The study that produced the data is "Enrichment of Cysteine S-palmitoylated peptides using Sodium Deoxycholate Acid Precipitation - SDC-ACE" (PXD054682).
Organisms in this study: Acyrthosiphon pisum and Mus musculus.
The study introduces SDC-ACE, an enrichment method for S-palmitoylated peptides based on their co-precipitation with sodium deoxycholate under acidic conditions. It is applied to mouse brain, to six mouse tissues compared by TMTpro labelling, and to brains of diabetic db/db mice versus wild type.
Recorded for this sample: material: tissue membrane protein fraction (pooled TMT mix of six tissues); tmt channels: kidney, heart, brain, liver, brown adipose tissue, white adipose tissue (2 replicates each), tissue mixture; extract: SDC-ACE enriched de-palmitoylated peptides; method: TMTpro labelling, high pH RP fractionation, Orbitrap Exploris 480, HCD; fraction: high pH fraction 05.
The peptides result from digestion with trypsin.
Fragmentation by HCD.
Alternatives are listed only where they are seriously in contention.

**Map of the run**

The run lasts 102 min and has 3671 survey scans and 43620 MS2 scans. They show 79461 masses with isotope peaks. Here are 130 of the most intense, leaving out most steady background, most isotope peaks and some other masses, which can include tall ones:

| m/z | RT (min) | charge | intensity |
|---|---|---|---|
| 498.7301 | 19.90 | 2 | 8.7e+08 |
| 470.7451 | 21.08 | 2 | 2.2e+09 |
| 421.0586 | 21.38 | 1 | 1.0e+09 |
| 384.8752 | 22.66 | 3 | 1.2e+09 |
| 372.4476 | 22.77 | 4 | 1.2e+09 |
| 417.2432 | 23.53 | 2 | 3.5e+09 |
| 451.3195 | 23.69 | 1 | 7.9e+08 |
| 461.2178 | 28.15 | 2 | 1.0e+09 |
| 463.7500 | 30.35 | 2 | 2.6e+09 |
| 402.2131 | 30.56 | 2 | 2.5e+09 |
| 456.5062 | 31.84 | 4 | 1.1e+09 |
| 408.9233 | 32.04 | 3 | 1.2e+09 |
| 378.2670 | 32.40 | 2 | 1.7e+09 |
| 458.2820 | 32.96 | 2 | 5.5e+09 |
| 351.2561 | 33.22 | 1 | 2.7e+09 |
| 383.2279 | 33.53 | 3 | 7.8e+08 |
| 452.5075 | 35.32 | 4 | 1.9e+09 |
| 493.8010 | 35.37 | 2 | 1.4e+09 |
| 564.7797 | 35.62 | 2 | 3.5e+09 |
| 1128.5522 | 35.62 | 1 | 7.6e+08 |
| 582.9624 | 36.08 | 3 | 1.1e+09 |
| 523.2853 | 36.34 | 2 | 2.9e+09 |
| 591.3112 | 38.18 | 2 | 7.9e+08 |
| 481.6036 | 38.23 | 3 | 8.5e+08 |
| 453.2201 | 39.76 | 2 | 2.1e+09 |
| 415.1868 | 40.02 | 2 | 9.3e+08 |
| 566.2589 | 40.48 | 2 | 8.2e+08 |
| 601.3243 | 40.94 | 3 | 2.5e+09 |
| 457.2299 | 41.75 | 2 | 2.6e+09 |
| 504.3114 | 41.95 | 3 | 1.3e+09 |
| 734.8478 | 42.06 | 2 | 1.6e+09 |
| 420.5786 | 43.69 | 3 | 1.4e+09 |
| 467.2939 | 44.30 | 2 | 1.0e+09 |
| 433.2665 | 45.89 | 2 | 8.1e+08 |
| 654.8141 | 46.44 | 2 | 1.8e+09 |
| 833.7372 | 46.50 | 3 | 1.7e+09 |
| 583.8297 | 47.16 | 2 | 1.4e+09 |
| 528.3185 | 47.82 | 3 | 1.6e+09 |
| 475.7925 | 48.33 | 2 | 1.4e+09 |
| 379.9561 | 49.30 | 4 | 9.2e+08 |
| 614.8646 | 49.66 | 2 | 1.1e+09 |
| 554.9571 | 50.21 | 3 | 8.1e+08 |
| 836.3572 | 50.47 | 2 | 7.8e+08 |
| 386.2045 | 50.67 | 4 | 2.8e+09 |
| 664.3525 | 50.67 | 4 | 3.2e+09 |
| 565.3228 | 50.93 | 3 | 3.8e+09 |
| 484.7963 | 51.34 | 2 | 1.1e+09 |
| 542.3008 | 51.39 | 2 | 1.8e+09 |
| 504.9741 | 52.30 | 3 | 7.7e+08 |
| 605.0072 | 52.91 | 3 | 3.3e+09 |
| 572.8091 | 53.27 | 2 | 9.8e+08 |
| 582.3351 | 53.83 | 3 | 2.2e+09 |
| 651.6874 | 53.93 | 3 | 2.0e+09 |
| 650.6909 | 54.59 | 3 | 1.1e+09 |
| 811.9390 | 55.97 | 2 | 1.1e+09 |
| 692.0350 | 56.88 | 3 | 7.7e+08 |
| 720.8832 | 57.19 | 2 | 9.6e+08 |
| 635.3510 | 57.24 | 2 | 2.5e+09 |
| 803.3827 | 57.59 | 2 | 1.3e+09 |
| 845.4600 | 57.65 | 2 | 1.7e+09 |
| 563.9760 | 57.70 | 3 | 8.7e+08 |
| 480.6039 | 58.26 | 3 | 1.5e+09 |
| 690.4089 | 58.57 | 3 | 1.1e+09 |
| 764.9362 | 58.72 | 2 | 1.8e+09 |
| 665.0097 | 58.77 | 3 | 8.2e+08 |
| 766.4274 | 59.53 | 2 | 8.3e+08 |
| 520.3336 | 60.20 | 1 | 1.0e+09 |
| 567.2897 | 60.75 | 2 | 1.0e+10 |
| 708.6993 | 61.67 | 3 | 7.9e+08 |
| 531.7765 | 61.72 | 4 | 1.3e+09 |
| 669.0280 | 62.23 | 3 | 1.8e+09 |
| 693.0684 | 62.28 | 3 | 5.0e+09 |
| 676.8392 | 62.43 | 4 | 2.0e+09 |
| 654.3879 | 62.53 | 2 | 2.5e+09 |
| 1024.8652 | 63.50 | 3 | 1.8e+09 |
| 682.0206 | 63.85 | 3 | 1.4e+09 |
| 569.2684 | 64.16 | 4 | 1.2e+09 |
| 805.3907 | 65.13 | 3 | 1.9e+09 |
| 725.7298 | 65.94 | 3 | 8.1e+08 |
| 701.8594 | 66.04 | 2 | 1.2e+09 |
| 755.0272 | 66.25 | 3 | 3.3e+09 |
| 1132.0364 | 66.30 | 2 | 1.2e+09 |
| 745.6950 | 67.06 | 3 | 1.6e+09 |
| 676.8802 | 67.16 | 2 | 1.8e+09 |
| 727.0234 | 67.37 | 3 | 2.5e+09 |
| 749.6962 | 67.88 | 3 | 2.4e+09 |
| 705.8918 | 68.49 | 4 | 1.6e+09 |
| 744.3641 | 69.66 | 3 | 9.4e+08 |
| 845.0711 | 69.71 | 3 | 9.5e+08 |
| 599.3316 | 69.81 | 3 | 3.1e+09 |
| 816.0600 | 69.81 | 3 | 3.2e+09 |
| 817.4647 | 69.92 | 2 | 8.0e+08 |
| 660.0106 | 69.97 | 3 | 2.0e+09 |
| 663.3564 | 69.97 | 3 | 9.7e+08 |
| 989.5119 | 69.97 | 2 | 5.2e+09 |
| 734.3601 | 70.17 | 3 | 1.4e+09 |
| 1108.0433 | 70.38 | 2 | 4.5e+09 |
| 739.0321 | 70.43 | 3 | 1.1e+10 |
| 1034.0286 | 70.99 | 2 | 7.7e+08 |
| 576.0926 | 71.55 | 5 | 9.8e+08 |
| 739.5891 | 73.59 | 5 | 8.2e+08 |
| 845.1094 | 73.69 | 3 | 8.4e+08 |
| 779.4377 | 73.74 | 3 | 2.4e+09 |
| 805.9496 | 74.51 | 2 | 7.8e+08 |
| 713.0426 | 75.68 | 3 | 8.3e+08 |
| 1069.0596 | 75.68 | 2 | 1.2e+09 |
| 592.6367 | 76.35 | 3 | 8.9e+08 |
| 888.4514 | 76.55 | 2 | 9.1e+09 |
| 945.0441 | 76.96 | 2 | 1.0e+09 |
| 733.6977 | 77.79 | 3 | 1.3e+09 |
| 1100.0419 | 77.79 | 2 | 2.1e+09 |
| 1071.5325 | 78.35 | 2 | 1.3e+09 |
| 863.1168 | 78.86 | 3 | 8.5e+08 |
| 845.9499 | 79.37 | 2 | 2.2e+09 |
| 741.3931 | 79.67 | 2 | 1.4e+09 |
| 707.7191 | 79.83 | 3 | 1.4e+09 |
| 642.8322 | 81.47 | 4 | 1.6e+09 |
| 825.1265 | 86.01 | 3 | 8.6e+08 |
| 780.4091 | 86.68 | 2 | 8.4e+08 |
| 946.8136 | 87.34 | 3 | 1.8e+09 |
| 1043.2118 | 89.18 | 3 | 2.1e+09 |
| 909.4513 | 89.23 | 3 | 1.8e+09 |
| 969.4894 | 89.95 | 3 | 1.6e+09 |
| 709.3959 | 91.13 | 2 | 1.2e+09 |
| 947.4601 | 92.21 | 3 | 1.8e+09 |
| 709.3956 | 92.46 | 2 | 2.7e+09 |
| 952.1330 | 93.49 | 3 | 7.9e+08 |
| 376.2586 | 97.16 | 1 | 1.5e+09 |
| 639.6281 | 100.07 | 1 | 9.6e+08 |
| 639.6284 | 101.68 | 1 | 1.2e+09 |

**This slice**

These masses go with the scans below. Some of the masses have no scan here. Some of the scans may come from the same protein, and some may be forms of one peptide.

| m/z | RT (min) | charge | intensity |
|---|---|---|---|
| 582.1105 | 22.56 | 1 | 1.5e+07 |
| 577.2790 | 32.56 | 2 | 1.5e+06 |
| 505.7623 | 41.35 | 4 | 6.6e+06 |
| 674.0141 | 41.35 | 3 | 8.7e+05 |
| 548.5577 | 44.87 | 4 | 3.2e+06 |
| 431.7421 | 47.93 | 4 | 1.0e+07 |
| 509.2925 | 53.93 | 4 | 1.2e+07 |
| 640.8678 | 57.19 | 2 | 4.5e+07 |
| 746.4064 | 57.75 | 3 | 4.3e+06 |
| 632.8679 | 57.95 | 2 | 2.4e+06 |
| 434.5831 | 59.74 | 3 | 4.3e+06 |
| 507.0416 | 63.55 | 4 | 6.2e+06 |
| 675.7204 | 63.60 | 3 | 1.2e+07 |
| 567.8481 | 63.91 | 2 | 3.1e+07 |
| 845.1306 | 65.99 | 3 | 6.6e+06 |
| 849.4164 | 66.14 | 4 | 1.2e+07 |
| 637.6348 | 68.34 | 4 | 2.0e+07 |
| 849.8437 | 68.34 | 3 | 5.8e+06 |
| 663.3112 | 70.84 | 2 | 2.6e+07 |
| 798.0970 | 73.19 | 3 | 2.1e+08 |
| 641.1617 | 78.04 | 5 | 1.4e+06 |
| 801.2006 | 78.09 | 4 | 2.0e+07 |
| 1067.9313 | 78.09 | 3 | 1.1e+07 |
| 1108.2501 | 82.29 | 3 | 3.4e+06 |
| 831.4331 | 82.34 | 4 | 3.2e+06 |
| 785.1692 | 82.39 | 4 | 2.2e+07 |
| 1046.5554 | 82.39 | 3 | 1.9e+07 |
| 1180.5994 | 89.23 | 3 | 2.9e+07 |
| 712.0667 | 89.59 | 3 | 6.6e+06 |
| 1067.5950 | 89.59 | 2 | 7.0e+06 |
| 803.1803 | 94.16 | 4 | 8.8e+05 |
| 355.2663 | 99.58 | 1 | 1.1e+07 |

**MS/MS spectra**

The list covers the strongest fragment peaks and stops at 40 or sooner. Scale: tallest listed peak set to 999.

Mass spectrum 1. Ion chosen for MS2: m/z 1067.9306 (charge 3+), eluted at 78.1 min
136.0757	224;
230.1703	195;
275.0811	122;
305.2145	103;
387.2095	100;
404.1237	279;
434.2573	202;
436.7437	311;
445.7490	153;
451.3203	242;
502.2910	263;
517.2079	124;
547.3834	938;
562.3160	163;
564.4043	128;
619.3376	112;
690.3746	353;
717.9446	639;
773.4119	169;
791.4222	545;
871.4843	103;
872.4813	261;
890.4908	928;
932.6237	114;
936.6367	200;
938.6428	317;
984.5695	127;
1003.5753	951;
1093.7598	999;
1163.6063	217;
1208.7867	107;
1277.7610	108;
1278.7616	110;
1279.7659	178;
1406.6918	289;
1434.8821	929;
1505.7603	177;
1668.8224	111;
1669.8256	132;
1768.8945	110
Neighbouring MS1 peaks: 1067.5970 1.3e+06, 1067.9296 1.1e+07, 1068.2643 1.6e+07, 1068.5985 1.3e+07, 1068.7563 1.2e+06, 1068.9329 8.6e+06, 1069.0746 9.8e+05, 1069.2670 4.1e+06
Plausible peptides:
  (+304.21)-EQGATVLC(+57.02)GGEVYVPEDPK(+304.21)LK(+304.21) (0.99)
Source protein: 4-trimethylaminobutyraldehyde dehydrogenase (Aldh9a1, Q9JLJ2)
Peak annotations: 1093.7598 y4, 1003.5753 b7, 547.3834 y4++, 1434.8821 y7, 890.4908 b6, 717.9446 y7++, 791.4222 b5, 690.3746 b4, 1406.6918 b11, 404.1237 internal C(+57.02)GGE, 872.4813 b6-H2O, 451.3203 y1, 136.0757 imm Y, 1163.6063 b8, 434.2573 b1, 1505.7603 b12, 773.4119 b5-H2O, 562.3160 b2, 1669.8256 b13 isotope, 564.4043 y2, 984.5695 internal PEDPK(+304.21)L, 275.0811 internal C(+57.02)GG, 619.3376 b3, 1668.8224 b13, 1208.7867 y5, 305.2145 intact tag, 871.4843 internal PEDPK(+304.21)

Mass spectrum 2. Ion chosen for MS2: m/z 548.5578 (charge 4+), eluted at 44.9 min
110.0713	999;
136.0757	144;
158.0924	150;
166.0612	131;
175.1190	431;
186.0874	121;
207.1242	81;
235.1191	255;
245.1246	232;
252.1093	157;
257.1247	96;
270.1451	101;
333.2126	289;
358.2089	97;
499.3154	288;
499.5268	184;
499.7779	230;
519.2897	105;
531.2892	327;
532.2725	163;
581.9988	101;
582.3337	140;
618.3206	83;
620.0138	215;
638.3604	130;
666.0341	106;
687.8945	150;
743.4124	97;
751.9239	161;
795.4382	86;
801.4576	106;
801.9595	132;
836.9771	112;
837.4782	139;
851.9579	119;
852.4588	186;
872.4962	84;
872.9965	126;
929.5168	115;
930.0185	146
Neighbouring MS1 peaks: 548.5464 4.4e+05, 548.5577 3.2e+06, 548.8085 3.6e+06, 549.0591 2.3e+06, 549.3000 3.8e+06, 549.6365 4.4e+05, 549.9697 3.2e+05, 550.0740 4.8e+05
Plausible peptides:
  VPHNAAVQVYDYRAK(+304.21)R (0.99)
Source protein: Major vault protein (Mvp, Q9EQK5)
Peak annotations: 110.0713 imm H, 175.1190 y1, 333.2126 y5+++, 499.3154 y5++, 235.1191 internal PH, 499.7779 y14++++ isotope, 620.0138 y13+++, 499.5268 y14++++, 751.9239 y9++, 252.1093 internal HN, 158.0924 y1-NH3, 687.8945 y8++, 930.0185 y13++ isotope, 136.0757 imm Y, 582.3337 y12+++ isotope, 837.4782 y11++ isotope, 801.9595 y10++ isotope, 638.3604 y7++, 872.9965 y12++ isotope, 186.0874 internal NA, 929.5168 y13++, 836.9771 y11++, 801.4576 y10++, 581.9988 y12+++, 743.4124 y9-NH3++, 257.1247 internal NAA, 872.4962 y12++, 207.1242 internal PH-CO

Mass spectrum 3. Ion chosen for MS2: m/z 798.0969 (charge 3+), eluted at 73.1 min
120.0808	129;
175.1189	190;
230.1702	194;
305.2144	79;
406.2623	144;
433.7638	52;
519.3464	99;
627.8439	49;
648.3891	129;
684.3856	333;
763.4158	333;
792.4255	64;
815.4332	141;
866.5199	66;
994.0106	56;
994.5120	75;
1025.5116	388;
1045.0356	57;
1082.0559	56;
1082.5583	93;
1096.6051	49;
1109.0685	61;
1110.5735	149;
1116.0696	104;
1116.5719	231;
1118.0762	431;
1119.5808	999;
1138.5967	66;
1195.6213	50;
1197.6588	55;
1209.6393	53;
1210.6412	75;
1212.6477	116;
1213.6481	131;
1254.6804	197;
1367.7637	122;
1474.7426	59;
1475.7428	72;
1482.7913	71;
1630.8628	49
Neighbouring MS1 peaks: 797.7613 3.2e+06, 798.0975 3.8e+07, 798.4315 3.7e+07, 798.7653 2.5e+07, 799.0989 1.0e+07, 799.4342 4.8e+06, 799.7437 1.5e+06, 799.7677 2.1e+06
Plausible peptides:
  (+304.21)-TLEDFDLGTTEK(+304.21)C(+57.02)VR (0.99)
Source protein: Citramalyl-CoA lyase, mitochondrial (Clybl, Q8R4N0)
Peak annotations: 1025.5116 b6, 763.4158 b4, 684.3856 y9++, 1254.6804 y8, 175.1189 y1, 406.2623 b1, 815.4332 y11++, 120.0808 imm F, 648.3891 b3, 1367.7637 y9, 519.3464 b2, 305.2144 intact tag, 994.5120 y14++ isotope, 1482.7913 y10, 1138.5967 b7, 866.5199 y4, 792.4255 precursor-NH3+++, 994.0106 y14++, 1197.6588 y7, 433.7638 y4++, 1195.6213 b8, 1096.6051 y6, 627.8439 y8++

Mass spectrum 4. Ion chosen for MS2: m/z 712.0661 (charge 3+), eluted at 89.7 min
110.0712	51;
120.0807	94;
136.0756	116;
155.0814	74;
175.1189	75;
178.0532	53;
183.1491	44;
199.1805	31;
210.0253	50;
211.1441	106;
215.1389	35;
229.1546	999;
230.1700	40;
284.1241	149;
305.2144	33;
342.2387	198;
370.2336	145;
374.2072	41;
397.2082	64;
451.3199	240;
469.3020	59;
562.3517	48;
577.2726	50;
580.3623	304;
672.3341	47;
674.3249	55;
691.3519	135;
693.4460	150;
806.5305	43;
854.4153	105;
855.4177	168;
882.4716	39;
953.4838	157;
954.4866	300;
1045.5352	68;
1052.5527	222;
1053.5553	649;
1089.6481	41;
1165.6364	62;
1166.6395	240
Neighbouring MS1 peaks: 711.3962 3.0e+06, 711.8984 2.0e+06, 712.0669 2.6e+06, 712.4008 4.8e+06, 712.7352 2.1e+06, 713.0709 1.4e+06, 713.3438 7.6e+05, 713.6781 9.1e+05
Plausible peptides:
  LAQDPFPLYPGELLEK(+304.21) (0.90)
Source protein: Major vault protein (Mvp, Q9EQK5)
Peak annotations: 580.3623 y2, 451.3199 y1, 693.4460 y3, 284.1241 internal PGE, 136.0756 imm Y, 120.0807 imm F, 1045.5352 b9, 397.2082 internal PGEL, 562.3517 y2-H2O, 672.3341 b6, 806.5305 y4, 1089.6481 y7, 374.2072 internal PLY, 882.4716 b8, 305.2144 intact tag

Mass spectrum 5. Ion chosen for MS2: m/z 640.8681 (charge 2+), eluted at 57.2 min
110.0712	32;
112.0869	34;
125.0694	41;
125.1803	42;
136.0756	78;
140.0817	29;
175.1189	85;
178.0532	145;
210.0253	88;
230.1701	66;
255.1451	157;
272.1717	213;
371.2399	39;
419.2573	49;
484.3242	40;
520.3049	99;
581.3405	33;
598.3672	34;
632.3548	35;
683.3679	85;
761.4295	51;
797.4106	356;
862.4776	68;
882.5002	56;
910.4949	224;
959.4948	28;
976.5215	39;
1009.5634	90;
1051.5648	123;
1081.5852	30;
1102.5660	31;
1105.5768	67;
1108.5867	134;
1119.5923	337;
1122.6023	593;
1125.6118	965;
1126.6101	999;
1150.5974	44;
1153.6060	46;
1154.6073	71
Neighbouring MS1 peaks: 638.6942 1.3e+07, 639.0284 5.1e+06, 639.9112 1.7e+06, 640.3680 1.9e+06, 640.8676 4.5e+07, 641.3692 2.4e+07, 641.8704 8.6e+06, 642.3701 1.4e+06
Plausible peptides:
  (+304.21)-NTYNLVPR (0.99)
Source protein: Dihydroxyacetone phosphate acyltransferase (Gnpat, P98192)
Peak annotations: 797.4106 b4, 910.4949 b5, 272.1717 y2, 255.1451 y2-NH3, 520.3049 b2, 1009.5634 b6, 175.1189 y1, 683.3679 b3, 136.0756 imm Y, 862.4776 y7, 882.5002 a5, 761.4295 y6, 419.2573 b1, 484.3242 y4, 371.2399 y3, 632.3548 precursor-NH3++, 112.0869 imm R-NH3, 598.3672 y5, 581.3405 y5-NH3

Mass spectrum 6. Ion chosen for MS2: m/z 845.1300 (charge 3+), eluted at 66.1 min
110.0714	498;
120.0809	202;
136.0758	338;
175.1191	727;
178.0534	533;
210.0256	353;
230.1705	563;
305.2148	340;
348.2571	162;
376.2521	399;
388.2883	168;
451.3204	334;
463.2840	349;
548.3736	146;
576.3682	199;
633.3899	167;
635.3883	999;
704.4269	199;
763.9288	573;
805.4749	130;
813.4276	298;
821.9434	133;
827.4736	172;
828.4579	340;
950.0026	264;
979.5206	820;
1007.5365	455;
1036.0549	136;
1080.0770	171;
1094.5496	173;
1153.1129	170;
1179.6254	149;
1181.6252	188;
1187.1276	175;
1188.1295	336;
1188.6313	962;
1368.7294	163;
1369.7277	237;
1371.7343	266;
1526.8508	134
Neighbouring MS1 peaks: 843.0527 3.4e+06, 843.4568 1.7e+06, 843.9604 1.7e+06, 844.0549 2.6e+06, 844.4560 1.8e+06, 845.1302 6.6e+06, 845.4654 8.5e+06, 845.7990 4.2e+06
Plausible peptides:
  (+304.21)-ASIGATSN(+0.98)K(+304.21)DTQDILYAR (0.99)
Source protein: Citramalyl-CoA lyase, mitochondrial (Clybl, Q8R4N0)
Peak annotations: 635.3883 y5, 979.5206 y8, 175.1191 y1, 763.9288 y10++, 1007.5365 b8, 376.2521 b1, 463.2840 b2, 828.4579 b11++, 305.2148 intact tag, 136.0758 imm Y, 950.0026 b13++, 704.4269 b5, 576.3682 b3, 1094.5496 y9, 633.3899 b4, 348.2571 a1, 548.3736 a3, 1036.0549 y16++, 1526.8508 y10, 805.4749 b6

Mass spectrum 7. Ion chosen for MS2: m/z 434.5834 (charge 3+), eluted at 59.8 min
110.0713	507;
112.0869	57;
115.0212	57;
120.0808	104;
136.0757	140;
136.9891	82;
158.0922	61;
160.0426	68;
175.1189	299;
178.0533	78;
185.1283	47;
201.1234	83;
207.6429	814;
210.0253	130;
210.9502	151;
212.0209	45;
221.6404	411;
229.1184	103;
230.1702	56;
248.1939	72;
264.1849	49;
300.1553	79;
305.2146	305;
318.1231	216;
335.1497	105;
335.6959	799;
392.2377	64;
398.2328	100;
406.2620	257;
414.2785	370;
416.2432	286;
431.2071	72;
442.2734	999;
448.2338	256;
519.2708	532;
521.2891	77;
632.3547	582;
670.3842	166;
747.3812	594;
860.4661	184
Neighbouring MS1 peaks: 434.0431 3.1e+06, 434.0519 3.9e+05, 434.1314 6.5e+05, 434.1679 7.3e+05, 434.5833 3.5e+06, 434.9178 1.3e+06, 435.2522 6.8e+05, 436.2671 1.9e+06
Plausible peptides:
  (+304.21)-HLDLALC(+57.02)R (0.99)
Source protein: Lamina-associated polypeptide 2, isoforms alpha/zeta (Tmpo, Q61033)
Peak annotations: 442.2734 b1, 335.6959 b3++, 747.3812 y6, 632.3547 y5, 519.2708 y4, 110.0713 imm H, 221.6404 b1++, 414.2785 a1, 305.2146 intact tag, 175.1189 y1, 448.2338 y3, 318.1231 y2-NH3, 860.4661 y7, 670.3842 b3, 335.1497 y2, 229.1184 internal LD, 201.1234 internal LD-CO, 300.1553 internal DLA, 431.2071 y3-NH3, 392.2377 b4++, 158.0922 y1-NH3, 112.0869 imm R-NH3, 185.1283 internal LA

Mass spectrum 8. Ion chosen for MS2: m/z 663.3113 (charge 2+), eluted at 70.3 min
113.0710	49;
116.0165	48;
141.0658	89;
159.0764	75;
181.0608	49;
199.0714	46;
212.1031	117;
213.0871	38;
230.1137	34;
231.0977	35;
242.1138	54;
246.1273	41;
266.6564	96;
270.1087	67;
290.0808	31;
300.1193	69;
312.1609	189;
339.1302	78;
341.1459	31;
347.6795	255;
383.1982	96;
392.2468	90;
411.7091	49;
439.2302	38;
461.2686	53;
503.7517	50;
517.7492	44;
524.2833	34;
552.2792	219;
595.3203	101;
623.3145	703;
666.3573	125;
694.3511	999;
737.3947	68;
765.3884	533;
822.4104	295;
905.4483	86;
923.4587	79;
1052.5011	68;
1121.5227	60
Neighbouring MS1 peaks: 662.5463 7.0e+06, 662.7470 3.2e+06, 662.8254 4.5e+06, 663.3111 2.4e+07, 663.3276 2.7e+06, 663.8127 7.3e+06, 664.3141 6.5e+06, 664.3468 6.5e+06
Plausible peptides: no reliable match

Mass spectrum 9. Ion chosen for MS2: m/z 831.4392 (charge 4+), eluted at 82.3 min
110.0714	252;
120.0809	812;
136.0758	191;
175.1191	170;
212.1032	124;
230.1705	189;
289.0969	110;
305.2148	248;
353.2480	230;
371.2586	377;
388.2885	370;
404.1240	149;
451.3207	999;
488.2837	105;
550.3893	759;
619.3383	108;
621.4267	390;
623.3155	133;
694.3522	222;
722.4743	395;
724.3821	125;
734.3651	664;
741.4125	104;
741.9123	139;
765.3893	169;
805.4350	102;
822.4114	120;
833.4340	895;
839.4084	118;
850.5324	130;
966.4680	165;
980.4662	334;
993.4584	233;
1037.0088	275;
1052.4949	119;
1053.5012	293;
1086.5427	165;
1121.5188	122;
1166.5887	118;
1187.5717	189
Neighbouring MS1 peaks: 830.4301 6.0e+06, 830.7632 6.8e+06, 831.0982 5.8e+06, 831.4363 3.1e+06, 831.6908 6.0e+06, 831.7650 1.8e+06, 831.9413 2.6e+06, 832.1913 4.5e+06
Plausible peptides:
  (+304.21)-ANEDVC(+57.02)QDC(+57.02)MK(+304.21)LVSDVQTAVK(+304.21) (0.99)
Source protein: Prosaposin (Psap, Q61207)
Peak annotations: 451.3207 y1, 833.4340 b5, 550.3893 y2, 734.3651 b4, 722.4743 y4, 621.4267 y3, 980.4662 b11++, 1037.0088 b12++, 305.2148 intact tag, 993.4584 b6, 1187.5717 b15++, 1086.5427 b13++, 404.1240 internal C(+57.02)QD, 850.5324 y5, 724.3821 internal C(+57.02)MK(+304.21), 1121.5188 b7, 839.4084 internal DC(+57.02)MK(+304.21), 289.0969 internal C(+57.02)Q, 619.3383 b3, 805.4350 a5

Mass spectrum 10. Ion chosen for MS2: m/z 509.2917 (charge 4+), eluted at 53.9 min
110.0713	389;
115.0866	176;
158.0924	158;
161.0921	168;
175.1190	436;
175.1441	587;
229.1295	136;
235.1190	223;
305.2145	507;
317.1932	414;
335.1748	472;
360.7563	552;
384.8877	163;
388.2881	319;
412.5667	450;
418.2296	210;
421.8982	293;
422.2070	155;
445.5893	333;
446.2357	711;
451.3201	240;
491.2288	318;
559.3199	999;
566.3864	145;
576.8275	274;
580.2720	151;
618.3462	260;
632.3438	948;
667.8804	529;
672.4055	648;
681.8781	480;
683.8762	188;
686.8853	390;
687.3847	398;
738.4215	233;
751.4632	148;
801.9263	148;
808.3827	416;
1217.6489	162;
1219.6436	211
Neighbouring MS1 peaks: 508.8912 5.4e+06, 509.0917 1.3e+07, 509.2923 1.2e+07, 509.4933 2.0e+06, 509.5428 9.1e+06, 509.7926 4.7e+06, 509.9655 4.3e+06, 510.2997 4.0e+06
Plausible peptides:
  (+304.21)-KSGLERC(+57.02)QVLLEAAR (0.75)
  K(+304.21)SGLERC(+57.02)QVLLEAAR (0.15)
Source protein: 4-trimethylaminobutyraldehyde dehydrogenase (Aldh9a1, Q9JLJ2)
Peak annotations, assuming the first: 559.3199 y5, 632.3438 b8++, 446.2357 y4, 672.4055 y6, 305.2145 intact tag, 681.8781 b9++, 175.1190 y1, 317.1932 y3, 421.8982 b8+++, 738.4215 b10++, 158.0924 y1-NH3, 229.1295 y2-NH3

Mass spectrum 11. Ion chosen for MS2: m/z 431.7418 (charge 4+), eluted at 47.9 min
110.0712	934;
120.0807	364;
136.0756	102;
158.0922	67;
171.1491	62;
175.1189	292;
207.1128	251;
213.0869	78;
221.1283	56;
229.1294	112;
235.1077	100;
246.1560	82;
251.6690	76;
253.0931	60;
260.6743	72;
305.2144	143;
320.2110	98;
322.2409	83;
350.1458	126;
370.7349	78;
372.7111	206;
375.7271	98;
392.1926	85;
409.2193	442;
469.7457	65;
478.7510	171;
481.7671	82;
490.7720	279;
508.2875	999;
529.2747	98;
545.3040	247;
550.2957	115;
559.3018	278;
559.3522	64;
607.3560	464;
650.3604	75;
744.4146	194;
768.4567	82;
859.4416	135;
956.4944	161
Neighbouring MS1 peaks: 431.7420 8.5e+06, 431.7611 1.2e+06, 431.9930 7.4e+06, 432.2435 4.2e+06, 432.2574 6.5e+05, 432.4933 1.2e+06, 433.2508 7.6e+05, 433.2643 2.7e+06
Plausible peptides:
  (+304.21)-KSFTPDHVVYAR (0.98)
Source protein: Caveolae-associated protein 1 (Cavin1, O54724)
Peak annotations: 508.2875 y4, 110.0712 imm H, 607.3560 y5, 409.2193 y3, 120.0807 imm F, 175.1189 y1, 490.7720 b6++, 559.3018 b7++, 207.1128 internal SF-CO, 372.7111 y6++, 744.4146 y6, 478.7510 y8++, 956.4944 y8, 305.2144 intact tag, 859.4416 y7, 350.1458 internal PDH, 550.2957 b7-H2O++, 229.1294 y2-NH3, 136.0756 imm Y, 235.1077 internal SF, 529.2747 y9++, 375.7271 b4-H2O++, 392.1926 y3-NH3, 768.4567 b4, 246.1560 y2, 481.7671 b6-H2O++, 213.0869 internal PD, 251.6690 b2-H2O++, 260.6743 b2++, 158.0922 y1-NH3, 469.7457 y8-H2O++, 253.0931 internal DH

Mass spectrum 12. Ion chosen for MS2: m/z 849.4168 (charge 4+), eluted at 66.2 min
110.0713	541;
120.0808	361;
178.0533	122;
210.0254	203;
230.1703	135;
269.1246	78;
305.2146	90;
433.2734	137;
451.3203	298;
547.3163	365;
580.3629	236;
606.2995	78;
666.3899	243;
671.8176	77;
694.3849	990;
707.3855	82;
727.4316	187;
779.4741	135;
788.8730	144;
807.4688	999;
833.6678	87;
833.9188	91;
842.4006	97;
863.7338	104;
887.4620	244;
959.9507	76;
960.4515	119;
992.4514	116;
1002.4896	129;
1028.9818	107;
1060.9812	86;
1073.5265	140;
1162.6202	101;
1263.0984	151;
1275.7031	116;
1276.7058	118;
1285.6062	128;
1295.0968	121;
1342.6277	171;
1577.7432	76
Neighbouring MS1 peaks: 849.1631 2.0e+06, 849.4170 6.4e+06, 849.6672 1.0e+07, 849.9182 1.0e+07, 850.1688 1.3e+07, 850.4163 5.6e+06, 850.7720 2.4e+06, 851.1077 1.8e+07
Plausible peptides:
  (+304.21)-QGGFLPGGGSLHSAM(+15.99)TPHGPDADC(+57.02)FEK(+304.21) (0.99)
Source protein: Homogentisate 1,2-dioxygenase (Hgd, O09173)
Peak annotations: 807.4688 b5, 694.3849 b4, 110.0713 imm H, 547.3163 b3, 120.0808 imm F, 451.3203 y1, 887.4620 y4, 666.3899 a4, 580.3629 y2, 727.4316 y3, 1342.6277 y9, 788.8730 y11++, 1073.5265 y6, 433.2734 b1, 779.4741 a5, 1002.4896 y5, 1285.6062 y8, 1276.7058 b11 isotope, 1275.7031 b11, 1162.6202 b10, 305.2146 intact tag, 269.1246 internal PGGG, 671.8176 y9++

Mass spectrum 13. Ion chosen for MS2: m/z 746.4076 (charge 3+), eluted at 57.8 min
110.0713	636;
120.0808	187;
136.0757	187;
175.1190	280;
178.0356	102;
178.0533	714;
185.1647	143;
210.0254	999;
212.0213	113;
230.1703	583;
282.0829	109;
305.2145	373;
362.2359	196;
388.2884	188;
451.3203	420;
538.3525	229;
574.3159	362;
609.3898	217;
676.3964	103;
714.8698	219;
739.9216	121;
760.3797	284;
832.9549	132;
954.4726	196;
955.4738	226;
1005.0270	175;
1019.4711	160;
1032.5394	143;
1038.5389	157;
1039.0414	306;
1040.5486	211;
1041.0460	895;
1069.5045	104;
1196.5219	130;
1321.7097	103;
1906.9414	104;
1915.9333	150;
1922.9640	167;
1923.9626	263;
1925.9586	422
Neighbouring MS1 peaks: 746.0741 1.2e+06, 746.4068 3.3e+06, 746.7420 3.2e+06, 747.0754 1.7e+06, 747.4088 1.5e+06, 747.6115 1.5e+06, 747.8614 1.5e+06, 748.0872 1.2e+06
Plausible peptides:
  (+304.21)-GPDADC(+57.02)FEK(+304.21)ASK(+304.21) (0.99)
Source protein: Homogentisate 1,2-dioxygenase (Hgd, O09173)
Peak annotations: 451.3203 y1, 305.2145 intact tag, 574.3159 b3, 760.3797 b5, 538.3525 y2, 609.3898 y3, 362.2359 b1, 120.0808 imm F, 1196.5219 b8

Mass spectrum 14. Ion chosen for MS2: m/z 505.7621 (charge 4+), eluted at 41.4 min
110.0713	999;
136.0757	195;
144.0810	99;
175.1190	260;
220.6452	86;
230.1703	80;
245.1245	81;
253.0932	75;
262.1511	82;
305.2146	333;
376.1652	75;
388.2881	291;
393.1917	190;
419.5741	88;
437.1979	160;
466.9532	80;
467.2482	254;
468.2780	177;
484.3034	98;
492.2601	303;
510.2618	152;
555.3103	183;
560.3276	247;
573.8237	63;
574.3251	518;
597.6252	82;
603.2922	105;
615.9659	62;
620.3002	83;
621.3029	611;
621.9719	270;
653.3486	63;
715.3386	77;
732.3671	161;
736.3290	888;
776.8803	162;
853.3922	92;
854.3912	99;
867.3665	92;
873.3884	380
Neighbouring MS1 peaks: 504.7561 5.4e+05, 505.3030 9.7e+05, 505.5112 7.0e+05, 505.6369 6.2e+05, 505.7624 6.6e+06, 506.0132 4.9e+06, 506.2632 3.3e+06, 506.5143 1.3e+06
Plausible peptides:
  (+304.21)-YSC(+57.02)K(+304.21)HDEVMSR (0.99)
Source protein: Peptide-N(4)-(N-acetyl-beta-glucosaminyl)asparagine amidase (Ngly1, Q9JI78)
Peak annotations: 110.0713 imm H, 736.3290 y6, 621.3029 y5, 574.3251 b4++, 873.3884 y7, 305.2146 intact tag, 492.2601 y4, 175.1190 y1, 467.2482 b6+++, 136.0757 imm Y, 393.1917 y3, 555.3103 b2, 468.2780 b1, 776.8803 y10++, 437.1979 y7++, 510.2618 b7+++, 603.2922 y5-H2O, 262.1511 y2, 245.1245 y2-NH3, 715.3386 b3, 253.0932 internal HD, 376.1652 y3-NH3, 653.3486 y8++

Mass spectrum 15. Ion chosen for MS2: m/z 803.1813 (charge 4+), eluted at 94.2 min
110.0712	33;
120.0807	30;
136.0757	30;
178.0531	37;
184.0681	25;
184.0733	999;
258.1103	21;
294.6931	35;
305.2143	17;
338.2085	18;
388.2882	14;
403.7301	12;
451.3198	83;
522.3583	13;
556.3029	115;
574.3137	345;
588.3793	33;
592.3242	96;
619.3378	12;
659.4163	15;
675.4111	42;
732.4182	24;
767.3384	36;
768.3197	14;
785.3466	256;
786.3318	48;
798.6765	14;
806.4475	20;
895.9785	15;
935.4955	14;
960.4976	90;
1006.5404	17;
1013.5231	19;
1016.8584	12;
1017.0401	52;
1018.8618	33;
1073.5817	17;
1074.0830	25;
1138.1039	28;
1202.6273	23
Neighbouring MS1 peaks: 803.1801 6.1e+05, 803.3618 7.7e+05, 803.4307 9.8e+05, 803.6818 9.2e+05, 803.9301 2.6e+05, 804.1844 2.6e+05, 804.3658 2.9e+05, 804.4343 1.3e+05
Plausible peptides:
  (+304.21)-ESLTGVDVLREEASEILEEMSHK(+304.21) (0.90)
Source protein: Dihydroxyacetone phosphate acyltransferase (Gnpat, P98192)
Peak annotations: 960.4976 b15++, 451.3198 y1, 1017.0401 b16++, 675.4111 y3, 294.6931 y2++, 110.0712 imm H, 588.3793 y2, 1138.1039 b18++, 1074.0830 b17++ isotope, 1202.6273 b19++, 806.4475 y4, 338.2085 y3++, 1006.5404 b7, 1073.5817 b17++, 305.2143 intact tag, 895.9785 b14++, 935.4955 y5, 798.6765 precursor-H2O++++, 403.7301 y4++

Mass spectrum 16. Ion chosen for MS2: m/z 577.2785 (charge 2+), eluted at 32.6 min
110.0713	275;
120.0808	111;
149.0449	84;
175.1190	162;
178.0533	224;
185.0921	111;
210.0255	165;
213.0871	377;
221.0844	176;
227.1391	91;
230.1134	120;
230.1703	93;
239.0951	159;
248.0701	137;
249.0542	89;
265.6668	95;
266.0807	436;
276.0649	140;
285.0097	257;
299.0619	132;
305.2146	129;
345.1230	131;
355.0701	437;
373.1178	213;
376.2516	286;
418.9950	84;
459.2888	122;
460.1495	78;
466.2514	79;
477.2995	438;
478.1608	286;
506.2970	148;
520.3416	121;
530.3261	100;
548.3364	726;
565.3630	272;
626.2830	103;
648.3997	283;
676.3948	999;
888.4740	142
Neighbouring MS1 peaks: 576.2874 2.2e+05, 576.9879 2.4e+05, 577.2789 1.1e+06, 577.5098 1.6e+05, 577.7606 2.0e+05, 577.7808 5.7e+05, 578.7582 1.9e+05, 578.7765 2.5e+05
Plausible peptides:
  (+304.21)-ATAQPDC(+57.02)S (0.98)
Source protein: Protein Noxp20 (Fam114a1, Q9D281)
Peak annotations: 676.3948 b4, 548.3364 b3, 477.2995 b2, 266.0807 y2, 213.0871 internal PD, 376.2516 b1, 478.1608 y4, 648.3997 a4, 373.1178 internal PDC(+57.02), 888.4740 b6, 276.0649 internal DC(+57.02), 248.0701 y2-H2O, 305.2146 intact tag, 459.2888 b2-H2O, 520.3416 a3, 185.0921 internal PD-CO, 530.3261 b3-H2O, 460.1495 y4-H2O

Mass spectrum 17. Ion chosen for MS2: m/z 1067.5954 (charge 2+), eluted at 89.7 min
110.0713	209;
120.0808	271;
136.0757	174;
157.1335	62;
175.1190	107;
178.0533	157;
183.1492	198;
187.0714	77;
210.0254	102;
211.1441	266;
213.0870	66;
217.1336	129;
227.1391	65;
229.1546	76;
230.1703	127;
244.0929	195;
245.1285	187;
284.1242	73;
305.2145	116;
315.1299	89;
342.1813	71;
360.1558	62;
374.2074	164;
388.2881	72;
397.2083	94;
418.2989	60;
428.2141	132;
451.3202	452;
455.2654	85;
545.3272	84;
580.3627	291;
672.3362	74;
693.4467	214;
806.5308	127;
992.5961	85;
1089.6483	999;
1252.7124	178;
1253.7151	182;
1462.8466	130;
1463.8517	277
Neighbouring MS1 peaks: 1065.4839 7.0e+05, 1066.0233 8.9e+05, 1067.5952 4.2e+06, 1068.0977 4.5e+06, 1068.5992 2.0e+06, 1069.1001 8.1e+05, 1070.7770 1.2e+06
The same neutral mass as scan 4, in a different charge state and at about the same time. Shared peaks include scan 4's b6, y1, y2, y3, y4 and y7.
Plausible peptides:
  LAQDPFPLYPGELLEK(+304.21) (0.99)
Source protein: Major vault protein (Mvp, Q9EQK5)
Peak annotations: 1089.6483 y7, 451.3202 y1, 580.3627 y2, 120.0808 imm F, 211.1441 internal PL, 693.4467 y3, 183.1492 internal PL-CO, 244.0929 internal QD, 245.1285 internal PF, 1253.7151 y8 isotope, 1252.7124 y8, 136.0757 imm Y, 374.2074 internal PLY, 428.2141 b4, 1462.8466 y10, 217.1336 internal PF-CO, 806.5308 y4, 305.2145 intact tag, 397.2083 internal PGEL, 315.1299 internal AQD, 992.5961 y6, 455.2654 internal PFPL, 187.0714 internal GE, 672.3362 b6, 284.1242 internal PGE, 342.1813 internal PFP, 213.0870 internal DP, 360.1558 internal DPF, 157.1335 a2

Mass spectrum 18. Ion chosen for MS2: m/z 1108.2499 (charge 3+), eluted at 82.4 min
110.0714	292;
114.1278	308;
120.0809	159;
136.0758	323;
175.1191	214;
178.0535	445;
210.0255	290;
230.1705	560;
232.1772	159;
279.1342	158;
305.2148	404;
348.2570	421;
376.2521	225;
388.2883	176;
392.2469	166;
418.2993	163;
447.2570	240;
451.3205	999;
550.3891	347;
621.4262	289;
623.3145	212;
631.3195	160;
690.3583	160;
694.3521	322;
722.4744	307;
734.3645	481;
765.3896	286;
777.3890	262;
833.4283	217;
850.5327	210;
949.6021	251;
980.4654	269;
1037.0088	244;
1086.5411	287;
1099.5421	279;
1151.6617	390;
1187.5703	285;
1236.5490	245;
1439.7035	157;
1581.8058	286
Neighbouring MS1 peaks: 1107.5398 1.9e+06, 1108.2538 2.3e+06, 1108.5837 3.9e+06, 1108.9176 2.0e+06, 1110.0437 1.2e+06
The same neutral mass as scan 9, at another charge and at about the same time. Recurring here: that scan's b12++, b13++, b15++, y1, y2, y3, y4 and y5.
Plausible peptides:
  (+304.21)-ANEDVC(+57.02)QDC(+57.02)MK(+304.21)LVSDVQTAVK(+304.21) (0.99)
Source protein: Prosaposin (Psap, Q61207)
Peak annotations: 451.3205 y1, 734.3645 b4, 348.2570 a1, 305.2148 intact tag, 1151.6617 y8, 550.3891 y2, 722.4744 y4, 621.4262 y3, 1086.5411 b13++, 1187.5703 b15++, 980.4654 b11++, 949.6021 y6, 1236.5490 b8, 1037.0088 b12++, 376.2521 b1, 833.4283 b5, 850.5327 y5

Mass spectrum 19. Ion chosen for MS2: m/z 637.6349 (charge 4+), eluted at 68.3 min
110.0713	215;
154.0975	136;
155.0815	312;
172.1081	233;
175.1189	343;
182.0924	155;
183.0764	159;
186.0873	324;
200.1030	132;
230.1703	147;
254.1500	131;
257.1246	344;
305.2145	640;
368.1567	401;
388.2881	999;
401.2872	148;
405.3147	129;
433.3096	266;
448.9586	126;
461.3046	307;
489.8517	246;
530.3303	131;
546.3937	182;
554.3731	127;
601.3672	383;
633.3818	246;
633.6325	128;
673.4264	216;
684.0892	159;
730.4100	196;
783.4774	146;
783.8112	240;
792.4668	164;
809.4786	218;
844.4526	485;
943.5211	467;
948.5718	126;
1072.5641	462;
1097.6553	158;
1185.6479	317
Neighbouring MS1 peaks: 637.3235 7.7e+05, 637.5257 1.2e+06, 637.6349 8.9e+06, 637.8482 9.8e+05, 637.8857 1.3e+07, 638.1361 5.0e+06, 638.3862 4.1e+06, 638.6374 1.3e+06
Plausible peptides:
  QAGQIK(+304.21)K(+304.21)LEVNEAELLR (0.99)
Source protein: Caveolae-associated protein 1 (Cavin1, O54724)
Peak annotations: 305.2145 intact tag, 844.4526 y7, 943.5211 y8, 1072.5641 y9, 368.1567 b4-NH3, 601.3672 y5, 257.1246 b3, 175.1189 y1, 186.0873 internal GQ, 1185.6479 y10, 633.3818 precursor-NH3++++, 783.8112 y15+++ isotope, 172.1081 a2, 809.4786 y11++, 673.4264 b7-NH3++, 730.4100 y6, 546.3937 internal IK(+304.21), 183.0764 b2-NH3, 684.0892 y12+++, 182.0924 b2-H2O, 401.2872 y3, 783.4774 y15+++, 200.1030 b2, 530.3303 y4, 633.6325 precursor-NH3++++ isotope

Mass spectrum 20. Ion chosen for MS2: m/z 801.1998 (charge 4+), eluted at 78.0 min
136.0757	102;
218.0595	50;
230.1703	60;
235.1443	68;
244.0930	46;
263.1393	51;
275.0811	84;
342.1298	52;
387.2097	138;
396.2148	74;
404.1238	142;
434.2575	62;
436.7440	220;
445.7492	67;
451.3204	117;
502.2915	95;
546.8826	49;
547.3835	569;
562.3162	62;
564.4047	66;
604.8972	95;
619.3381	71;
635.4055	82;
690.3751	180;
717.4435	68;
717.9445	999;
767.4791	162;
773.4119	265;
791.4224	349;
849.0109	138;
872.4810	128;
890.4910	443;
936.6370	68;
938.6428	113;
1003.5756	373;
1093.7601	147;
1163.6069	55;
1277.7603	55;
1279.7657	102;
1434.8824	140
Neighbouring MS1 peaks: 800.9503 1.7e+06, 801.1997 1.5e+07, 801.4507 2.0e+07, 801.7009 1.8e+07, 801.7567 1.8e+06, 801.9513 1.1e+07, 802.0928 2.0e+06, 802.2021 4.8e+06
The same neutral mass as scan 1, at another charge and at about the same time. Recurring here: scan 1's b7, b8, y1, y2, y4, y4++, y7 and y7++.
Plausible peptides:
  (+304.21)-EQGATVLC(+57.02)GGEVYVPEDPK(+304.21)LK(+304.21) (0.99)
Source protein: 4-trimethylaminobutyraldehyde dehydrogenase (Aldh9a1, Q9JLJ2)
Peak annotations: 717.9445 y7++, 547.3835 y4++, 890.4910 b6, 1003.5756 b7, 791.4224 b5, 773.4119 b5-H2O, 690.3751 b4, 767.4791 y8++, 1093.7601 y4, 404.1238 internal C(+57.02)GGE, 1434.8824 y7, 849.0109 y9++, 872.4810 b6-H2O, 451.3204 y1, 136.0757 imm Y, 604.8972 y5++, 275.0811 internal C(+57.02)GG, 619.3381 b3, 235.1443 internal VY-CO, 564.4047 y2, 562.3162 b2, 434.2575 b1, 1163.6069 b8, 342.1298 internal PED, 263.1393 internal VY, 218.0595 internal C(+57.02)G, 244.0930 internal GGE

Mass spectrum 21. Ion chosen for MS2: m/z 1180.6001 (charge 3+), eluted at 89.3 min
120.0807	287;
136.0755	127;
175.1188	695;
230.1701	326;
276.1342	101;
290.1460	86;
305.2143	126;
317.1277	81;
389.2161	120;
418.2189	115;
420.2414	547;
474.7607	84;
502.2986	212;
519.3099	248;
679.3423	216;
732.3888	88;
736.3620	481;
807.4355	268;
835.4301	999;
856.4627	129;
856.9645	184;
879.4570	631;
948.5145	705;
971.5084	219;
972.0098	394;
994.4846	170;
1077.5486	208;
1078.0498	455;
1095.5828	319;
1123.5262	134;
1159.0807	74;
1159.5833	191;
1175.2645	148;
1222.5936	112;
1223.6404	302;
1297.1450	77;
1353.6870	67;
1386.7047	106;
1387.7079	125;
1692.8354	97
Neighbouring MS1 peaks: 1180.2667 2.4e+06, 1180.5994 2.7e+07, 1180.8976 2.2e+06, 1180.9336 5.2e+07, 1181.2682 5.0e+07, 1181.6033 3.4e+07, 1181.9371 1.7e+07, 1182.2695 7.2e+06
Plausible peptides:
  (+304.21)-DVC(+57.02)GVLFQYPDTEGK(+304.21)VEDFTELVDR (0.99)
Source protein: Glycine dehydrogenase (decarboxylating), mitochondrial (Gldc, Q91W43)
Peak annotations: 835.4301 b5, 948.5145 b6, 175.1188 y1, 879.4570 y7, 420.2414 b1, 736.3620 b4, 1078.0498 y16++ isotope, 972.0098 y14++ isotope, 1095.5828 b7, 1223.6404 b8, 120.0807 imm F, 807.4355 a5, 519.3099 b2, 971.5084 y14++, 679.3423 b3, 502.2986 y4, 1077.5486 y16++, 1159.5833 y17++ isotope, 856.9645 y12++ isotope, 994.4846 y8, 1123.5262 y9, 856.4627 y12++, 136.0755 imm Y, 305.2143 intact tag, 1387.7079 b9 isotope, 389.2161 y3, 1222.5936 y10, 1386.7047 b9, 276.1342 internal FQ, 732.3888 y6, 290.1460 y2, 317.1277 internal VC(+57.02)G, 1159.0807 y17++

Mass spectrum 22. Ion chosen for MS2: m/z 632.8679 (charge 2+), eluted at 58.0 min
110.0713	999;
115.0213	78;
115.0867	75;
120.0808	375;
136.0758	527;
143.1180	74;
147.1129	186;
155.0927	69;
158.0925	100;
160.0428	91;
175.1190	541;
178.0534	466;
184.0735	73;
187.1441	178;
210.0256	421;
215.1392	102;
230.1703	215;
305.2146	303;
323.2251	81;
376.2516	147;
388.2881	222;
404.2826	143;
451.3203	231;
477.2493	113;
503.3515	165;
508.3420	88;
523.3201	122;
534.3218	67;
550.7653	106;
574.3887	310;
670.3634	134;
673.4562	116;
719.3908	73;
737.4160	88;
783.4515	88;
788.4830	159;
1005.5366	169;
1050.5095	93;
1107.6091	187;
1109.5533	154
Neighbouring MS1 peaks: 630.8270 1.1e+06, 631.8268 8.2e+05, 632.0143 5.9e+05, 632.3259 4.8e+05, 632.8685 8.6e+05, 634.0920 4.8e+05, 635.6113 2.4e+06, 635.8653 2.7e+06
Plausible peptides:
  (+304.21)-LRVDNSTR (0.55)
Source protein: non-specific serine/threonine protein kinase (A0A8R2F876, Acyrthosiphon pisum), if the peptide is right
Peak annotations: 175.1190 y1, 574.3887 b2, 788.4830 b4, 673.4562 b3, 158.0925 y1-NH3

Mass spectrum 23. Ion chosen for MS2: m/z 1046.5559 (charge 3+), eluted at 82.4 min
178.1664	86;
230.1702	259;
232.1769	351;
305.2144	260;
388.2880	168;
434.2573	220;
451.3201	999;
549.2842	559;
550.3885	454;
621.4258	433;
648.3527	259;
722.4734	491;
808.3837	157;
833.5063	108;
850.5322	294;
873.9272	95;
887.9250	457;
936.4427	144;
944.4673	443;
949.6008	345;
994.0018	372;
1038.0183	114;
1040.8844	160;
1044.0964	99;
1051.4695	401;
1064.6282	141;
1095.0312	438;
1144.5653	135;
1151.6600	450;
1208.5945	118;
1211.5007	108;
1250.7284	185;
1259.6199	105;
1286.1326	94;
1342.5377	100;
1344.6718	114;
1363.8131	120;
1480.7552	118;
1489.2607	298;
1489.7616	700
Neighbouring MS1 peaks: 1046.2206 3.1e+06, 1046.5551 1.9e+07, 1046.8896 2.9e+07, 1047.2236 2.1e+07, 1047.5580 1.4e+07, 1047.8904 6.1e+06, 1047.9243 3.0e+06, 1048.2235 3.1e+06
Compared with scan 9, this peptide measures about 185.08 Da lighter. Shared peaks include that scan's y1, y2, y3, y4 and y5. Shifted by that mass: scan 9's b3 to 434.2573 (b1 here), b4 to 549.2842 (b2 here), b5 to 648.3527 (b3 here), b6 to 808.3837 (b4 here), b7 to 936.4427 (b5 here).
Plausible peptides:
  (+304.21)-EDVC(+57.02)QDC(+57.02)MK(+304.21)LVSDVQTAVK(+304.21) (0.99)
Source protein: Prosaposin (Psap, Q61207)
Peak annotations: 451.3201 y1, 549.2842 b2, 722.4734 y4, 887.9250 b9++, 550.3885 y2, 1151.6600 y8, 944.4673 b10++, 1095.0312 b13++, 621.4258 y3, 1051.4695 b6, 994.0018 b11++, 949.6008 y6, 850.5322 y5, 305.2144 intact tag, 648.3527 b3, 434.2573 b1, 1250.7284 y9, 1040.8844 precursor-NH3+++, 808.3837 b4, 936.4427 b5, 1064.6282 y7, 1144.5653 b14++, 1363.8131 y10, 1208.5945 b15++, 833.5063 y5-NH3, 1211.5007 b7, 1342.5377 b8, 1044.0964 y13++, 1286.1326 b17-NH3++

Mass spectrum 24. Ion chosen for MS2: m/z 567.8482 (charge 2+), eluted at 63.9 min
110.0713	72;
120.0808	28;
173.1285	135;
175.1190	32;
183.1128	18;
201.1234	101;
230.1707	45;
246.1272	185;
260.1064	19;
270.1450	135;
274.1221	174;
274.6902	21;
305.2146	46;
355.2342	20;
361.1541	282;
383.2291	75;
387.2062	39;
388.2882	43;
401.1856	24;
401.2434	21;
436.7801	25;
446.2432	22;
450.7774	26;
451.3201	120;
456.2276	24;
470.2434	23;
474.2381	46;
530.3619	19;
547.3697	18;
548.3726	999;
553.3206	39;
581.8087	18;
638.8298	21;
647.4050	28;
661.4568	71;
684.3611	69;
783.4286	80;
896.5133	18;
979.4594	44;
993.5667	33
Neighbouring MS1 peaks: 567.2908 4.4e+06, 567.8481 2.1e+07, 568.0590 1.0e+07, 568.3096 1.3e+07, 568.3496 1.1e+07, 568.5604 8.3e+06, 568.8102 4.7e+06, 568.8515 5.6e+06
Plausible peptides:
  TVC(+57.02)LIPK(+304.21) (0.98)
Source protein: Glycine dehydrogenase (decarboxylating), mitochondrial (Gldc, Q91W43)
Peak annotations: 548.3726 y2, 361.1541 b3, 246.1272 internal C(+57.02)L-CO, 274.1221 internal C(+57.02)L, 173.1285 a2, 451.3201 y1, 201.1234 b2, 661.4568 y3, 305.2146 intact tag, 474.2381 b4, 387.2062 internal C(+57.02)LI, 456.2276 b4-H2O, 446.2432 a4, 530.3619 y2-H2O, 260.1064 internal VC(+57.02), 183.1128 b2-H2O

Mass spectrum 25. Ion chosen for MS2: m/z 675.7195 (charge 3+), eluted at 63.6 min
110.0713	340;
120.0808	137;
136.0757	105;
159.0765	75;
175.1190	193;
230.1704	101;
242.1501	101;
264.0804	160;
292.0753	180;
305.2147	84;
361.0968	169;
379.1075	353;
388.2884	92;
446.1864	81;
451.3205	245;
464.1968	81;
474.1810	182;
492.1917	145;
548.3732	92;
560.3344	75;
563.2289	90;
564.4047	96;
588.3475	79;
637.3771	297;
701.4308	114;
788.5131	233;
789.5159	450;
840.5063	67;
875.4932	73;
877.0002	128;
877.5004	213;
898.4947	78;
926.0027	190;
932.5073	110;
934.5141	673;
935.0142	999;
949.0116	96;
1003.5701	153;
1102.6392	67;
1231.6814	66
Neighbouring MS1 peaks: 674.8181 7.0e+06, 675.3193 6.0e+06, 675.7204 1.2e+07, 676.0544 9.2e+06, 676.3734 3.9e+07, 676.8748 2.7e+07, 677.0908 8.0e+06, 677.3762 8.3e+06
Plausible peptides:
  DATGK(+304.21)EVYRLALQTR (0.90)
Source protein: Glycine dehydrogenase (decarboxylating), mitochondrial (Gldc, Q91W43)
Peak annotations: 637.3771 y14+++, 175.1190 y1, 1003.5701 y8-NH3, 701.4308 y6, 136.0757 imm Y, 305.2147 intact tag, 588.3475 y5, 159.0765 a2, 560.3344 y9++, 875.4932 b13++, 840.5063 y7-NH3, 1102.6392 y9-NH3, 1231.6814 y10-NH3

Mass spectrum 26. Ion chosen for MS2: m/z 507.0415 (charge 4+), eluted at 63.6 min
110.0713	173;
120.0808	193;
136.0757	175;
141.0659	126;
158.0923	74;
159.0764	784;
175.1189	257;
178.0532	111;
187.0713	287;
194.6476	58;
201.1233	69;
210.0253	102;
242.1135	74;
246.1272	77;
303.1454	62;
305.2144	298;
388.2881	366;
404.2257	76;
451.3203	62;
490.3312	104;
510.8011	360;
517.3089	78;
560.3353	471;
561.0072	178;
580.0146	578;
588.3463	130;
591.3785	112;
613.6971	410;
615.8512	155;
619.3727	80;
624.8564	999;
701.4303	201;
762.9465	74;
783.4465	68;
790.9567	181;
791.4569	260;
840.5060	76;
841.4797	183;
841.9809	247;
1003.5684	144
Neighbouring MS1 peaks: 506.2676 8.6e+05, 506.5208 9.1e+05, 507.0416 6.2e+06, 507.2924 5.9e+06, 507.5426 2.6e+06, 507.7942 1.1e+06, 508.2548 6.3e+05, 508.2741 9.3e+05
Same neutral mass as scan 25, in a different charge state and at about the same time. Recurring here: scan 25's y1, y5, y6 and y9++.
Plausible peptides:
  DATGK(+304.21)EVYRLALQTR (0.99)
Source protein: Glycine dehydrogenase (decarboxylating), mitochondrial (Gldc, Q91W43)
Peak annotations: 624.8564 y10++, 159.0764 a2, 580.0146 y12+++, 560.3353 y9++, 613.6971 y13+++, 510.8011 y8++, 305.2144 intact tag, 187.0713 b2, 175.1189 y1, 701.4303 y6, 561.0072 y11+++, 136.0757 imm Y, 615.8512 y10-H2O++, 1003.5684 y8-NH3, 588.3463 y5, 591.3785 internal TGK(+304.21), 490.3312 internal GK(+304.21), 619.3727 internal GK(+304.21)E, 517.3089 y4, 404.2257 y3, 840.5060 y7-NH3, 158.0923 y1-NH3

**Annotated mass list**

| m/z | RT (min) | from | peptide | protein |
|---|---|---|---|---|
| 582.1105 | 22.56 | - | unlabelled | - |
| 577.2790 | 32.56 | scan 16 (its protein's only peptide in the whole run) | (+304.21)-ATAQPDC(+57.02)S | Fam114a1 (rests on one peptide) |
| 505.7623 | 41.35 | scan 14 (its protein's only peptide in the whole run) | (+304.21)-YSC(+57.02)K(+304.21)HDEVMSR | Ngly1 (rests on one peptide) |
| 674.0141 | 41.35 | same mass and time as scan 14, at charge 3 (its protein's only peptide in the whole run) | (+304.21)-YSC(+57.02)K(+304.21)HDEVMSR | Ngly1 (rests on one peptide) |
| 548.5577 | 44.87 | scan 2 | VPHNAAVQVYDYRAK(+304.21)R | Mvp |
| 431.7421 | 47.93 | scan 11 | (+304.21)-KSFTPDHVVYAR | Cavin1 |
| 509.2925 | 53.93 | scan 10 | (+304.21)-KSGLERC(+57.02)QVLLEAAR (site uncertain) | Aldh9a1 |
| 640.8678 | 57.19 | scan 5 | (+304.21)-NTYNLVPR | Gnpat |
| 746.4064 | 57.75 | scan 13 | (+304.21)-GPDADC(+57.02)FEK(+304.21)ASK(+304.21) | Hgd |
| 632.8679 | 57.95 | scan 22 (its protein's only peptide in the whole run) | (+304.21)-LRVDNSTR (uncertain) | non-specific serine/threonine protein kinase (A0A8R2F876), if the peptide is right (rests on one peptide) |
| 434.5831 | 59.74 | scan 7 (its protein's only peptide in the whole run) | (+304.21)-HLDLALC(+57.02)R | Tmpo (rests on one peptide) |
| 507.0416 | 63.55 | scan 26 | DATGK(+304.21)EVYRLALQTR | Gldc |
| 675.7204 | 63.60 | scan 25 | DATGK(+304.21)EVYRLALQTR | Gldc |
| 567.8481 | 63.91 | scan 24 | TVC(+57.02)LIPK(+304.21) | Gldc |
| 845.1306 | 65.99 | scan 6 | (+304.21)-ASIGATSN(+0.98)K(+304.21)DTQDILYAR | Clybl |
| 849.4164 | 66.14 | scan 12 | (+304.21)-QGGFLPGGGSLHSAM(+15.99)TPHGPDADC(+57.02)FEK(+304.21) | Hgd |
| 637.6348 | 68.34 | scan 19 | QAGQIK(+304.21)K(+304.21)LEVNEAELLR | Cavin1 |
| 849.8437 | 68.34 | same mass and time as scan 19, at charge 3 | QAGQIK(+304.21)K(+304.21)LEVNEAELLR | Cavin1 |
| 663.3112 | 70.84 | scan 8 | unlabelled | - |
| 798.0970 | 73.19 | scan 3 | (+304.21)-TLEDFDLGTTEK(+304.21)C(+57.02)VR | Clybl |
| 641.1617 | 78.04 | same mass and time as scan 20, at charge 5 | (+304.21)-EQGATVLC(+57.02)GGEVYVPEDPK(+304.21)LK(+304.21) | Aldh9a1 |
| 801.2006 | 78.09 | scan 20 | (+304.21)-EQGATVLC(+57.02)GGEVYVPEDPK(+304.21)LK(+304.21) | Aldh9a1 |
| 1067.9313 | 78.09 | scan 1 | (+304.21)-EQGATVLC(+57.02)GGEVYVPEDPK(+304.21)LK(+304.21) | Aldh9a1 |
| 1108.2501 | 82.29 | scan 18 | (+304.21)-ANEDVC(+57.02)QDC(+57.02)MK(+304.21)LVSDVQTAVK(+304.21) | Psap |
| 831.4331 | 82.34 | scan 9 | (+304.21)-ANEDVC(+57.02)QDC(+57.02)MK(+304.21)LVSDVQTAVK(+304.21) | Psap |
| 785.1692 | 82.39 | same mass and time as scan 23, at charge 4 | (+304.21)-EDVC(+57.02)QDC(+57.02)MK(+304.21)LVSDVQTAVK(+304.21) | Psap |
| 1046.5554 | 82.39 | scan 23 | (+304.21)-EDVC(+57.02)QDC(+57.02)MK(+304.21)LVSDVQTAVK(+304.21) | Psap |
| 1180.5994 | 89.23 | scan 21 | (+304.21)-DVC(+57.02)GVLFQYPDTEGK(+304.21)VEDFTELVDR | Gldc |
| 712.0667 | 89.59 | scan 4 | LAQDPFPLYPGELLEK(+304.21) | Mvp |
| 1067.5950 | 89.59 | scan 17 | LAQDPFPLYPGELLEK(+304.21) | Mvp |
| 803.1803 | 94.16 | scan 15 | (+304.21)-ESLTGVDVLREEASEILEEMSHK(+304.21) | Gnpat |
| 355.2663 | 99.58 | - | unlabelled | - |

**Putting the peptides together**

- Scans 1, 10 and 20: 2 peptides of 4-trimethylaminobutyraldehyde dehydrogenase (Aldh9a1, Q9JLJ2). These scans cover residues 68-82 and 348-368 of its 494 residues.
- Scans 2, 4 and 17: 2 peptides of Major vault protein (Mvp, Q9EQK5). These scans cover residues 92-107 and 462-477 of its 861 residues.
- Scans 3 and 6: 2 peptides of Citramalyl-CoA lyase, mitochondrial (Clybl, Q8R4N0). These scans cover residues 91-105 and 207-224 of its 338 residues.
- Scans 5 and 15: 2 peptides of Dihydroxyacetone phosphate acyltransferase (Gnpat, P98192). These scans cover residues 90-112 and 344-351 of its 678 residues.
- Scans 9, 18 and 23: 2 peptides of Prosaposin (Psap, Q61207). These scans cover residues 192-212 of its 557 residues.
- Scans 11 and 19: 2 peptides of Caveolae-associated protein 1 (Cavin1, O54724). These scans cover residues 133-149 and 301-312 of its 392 residues.
- Scans 12 and 13: 2 peptides of Homogentisate 1,2-dioxygenase (Hgd, O09173). These scans cover residues 354-383 of its 445 residues.
- Scans 21, 24, 25 and 26: 3 peptides of Glycine dehydrogenase (decarboxylating), mitochondrial (Gldc, Q91W43). These scans cover residues 263-287, 359-373 and 647-653 of its 1025 residues.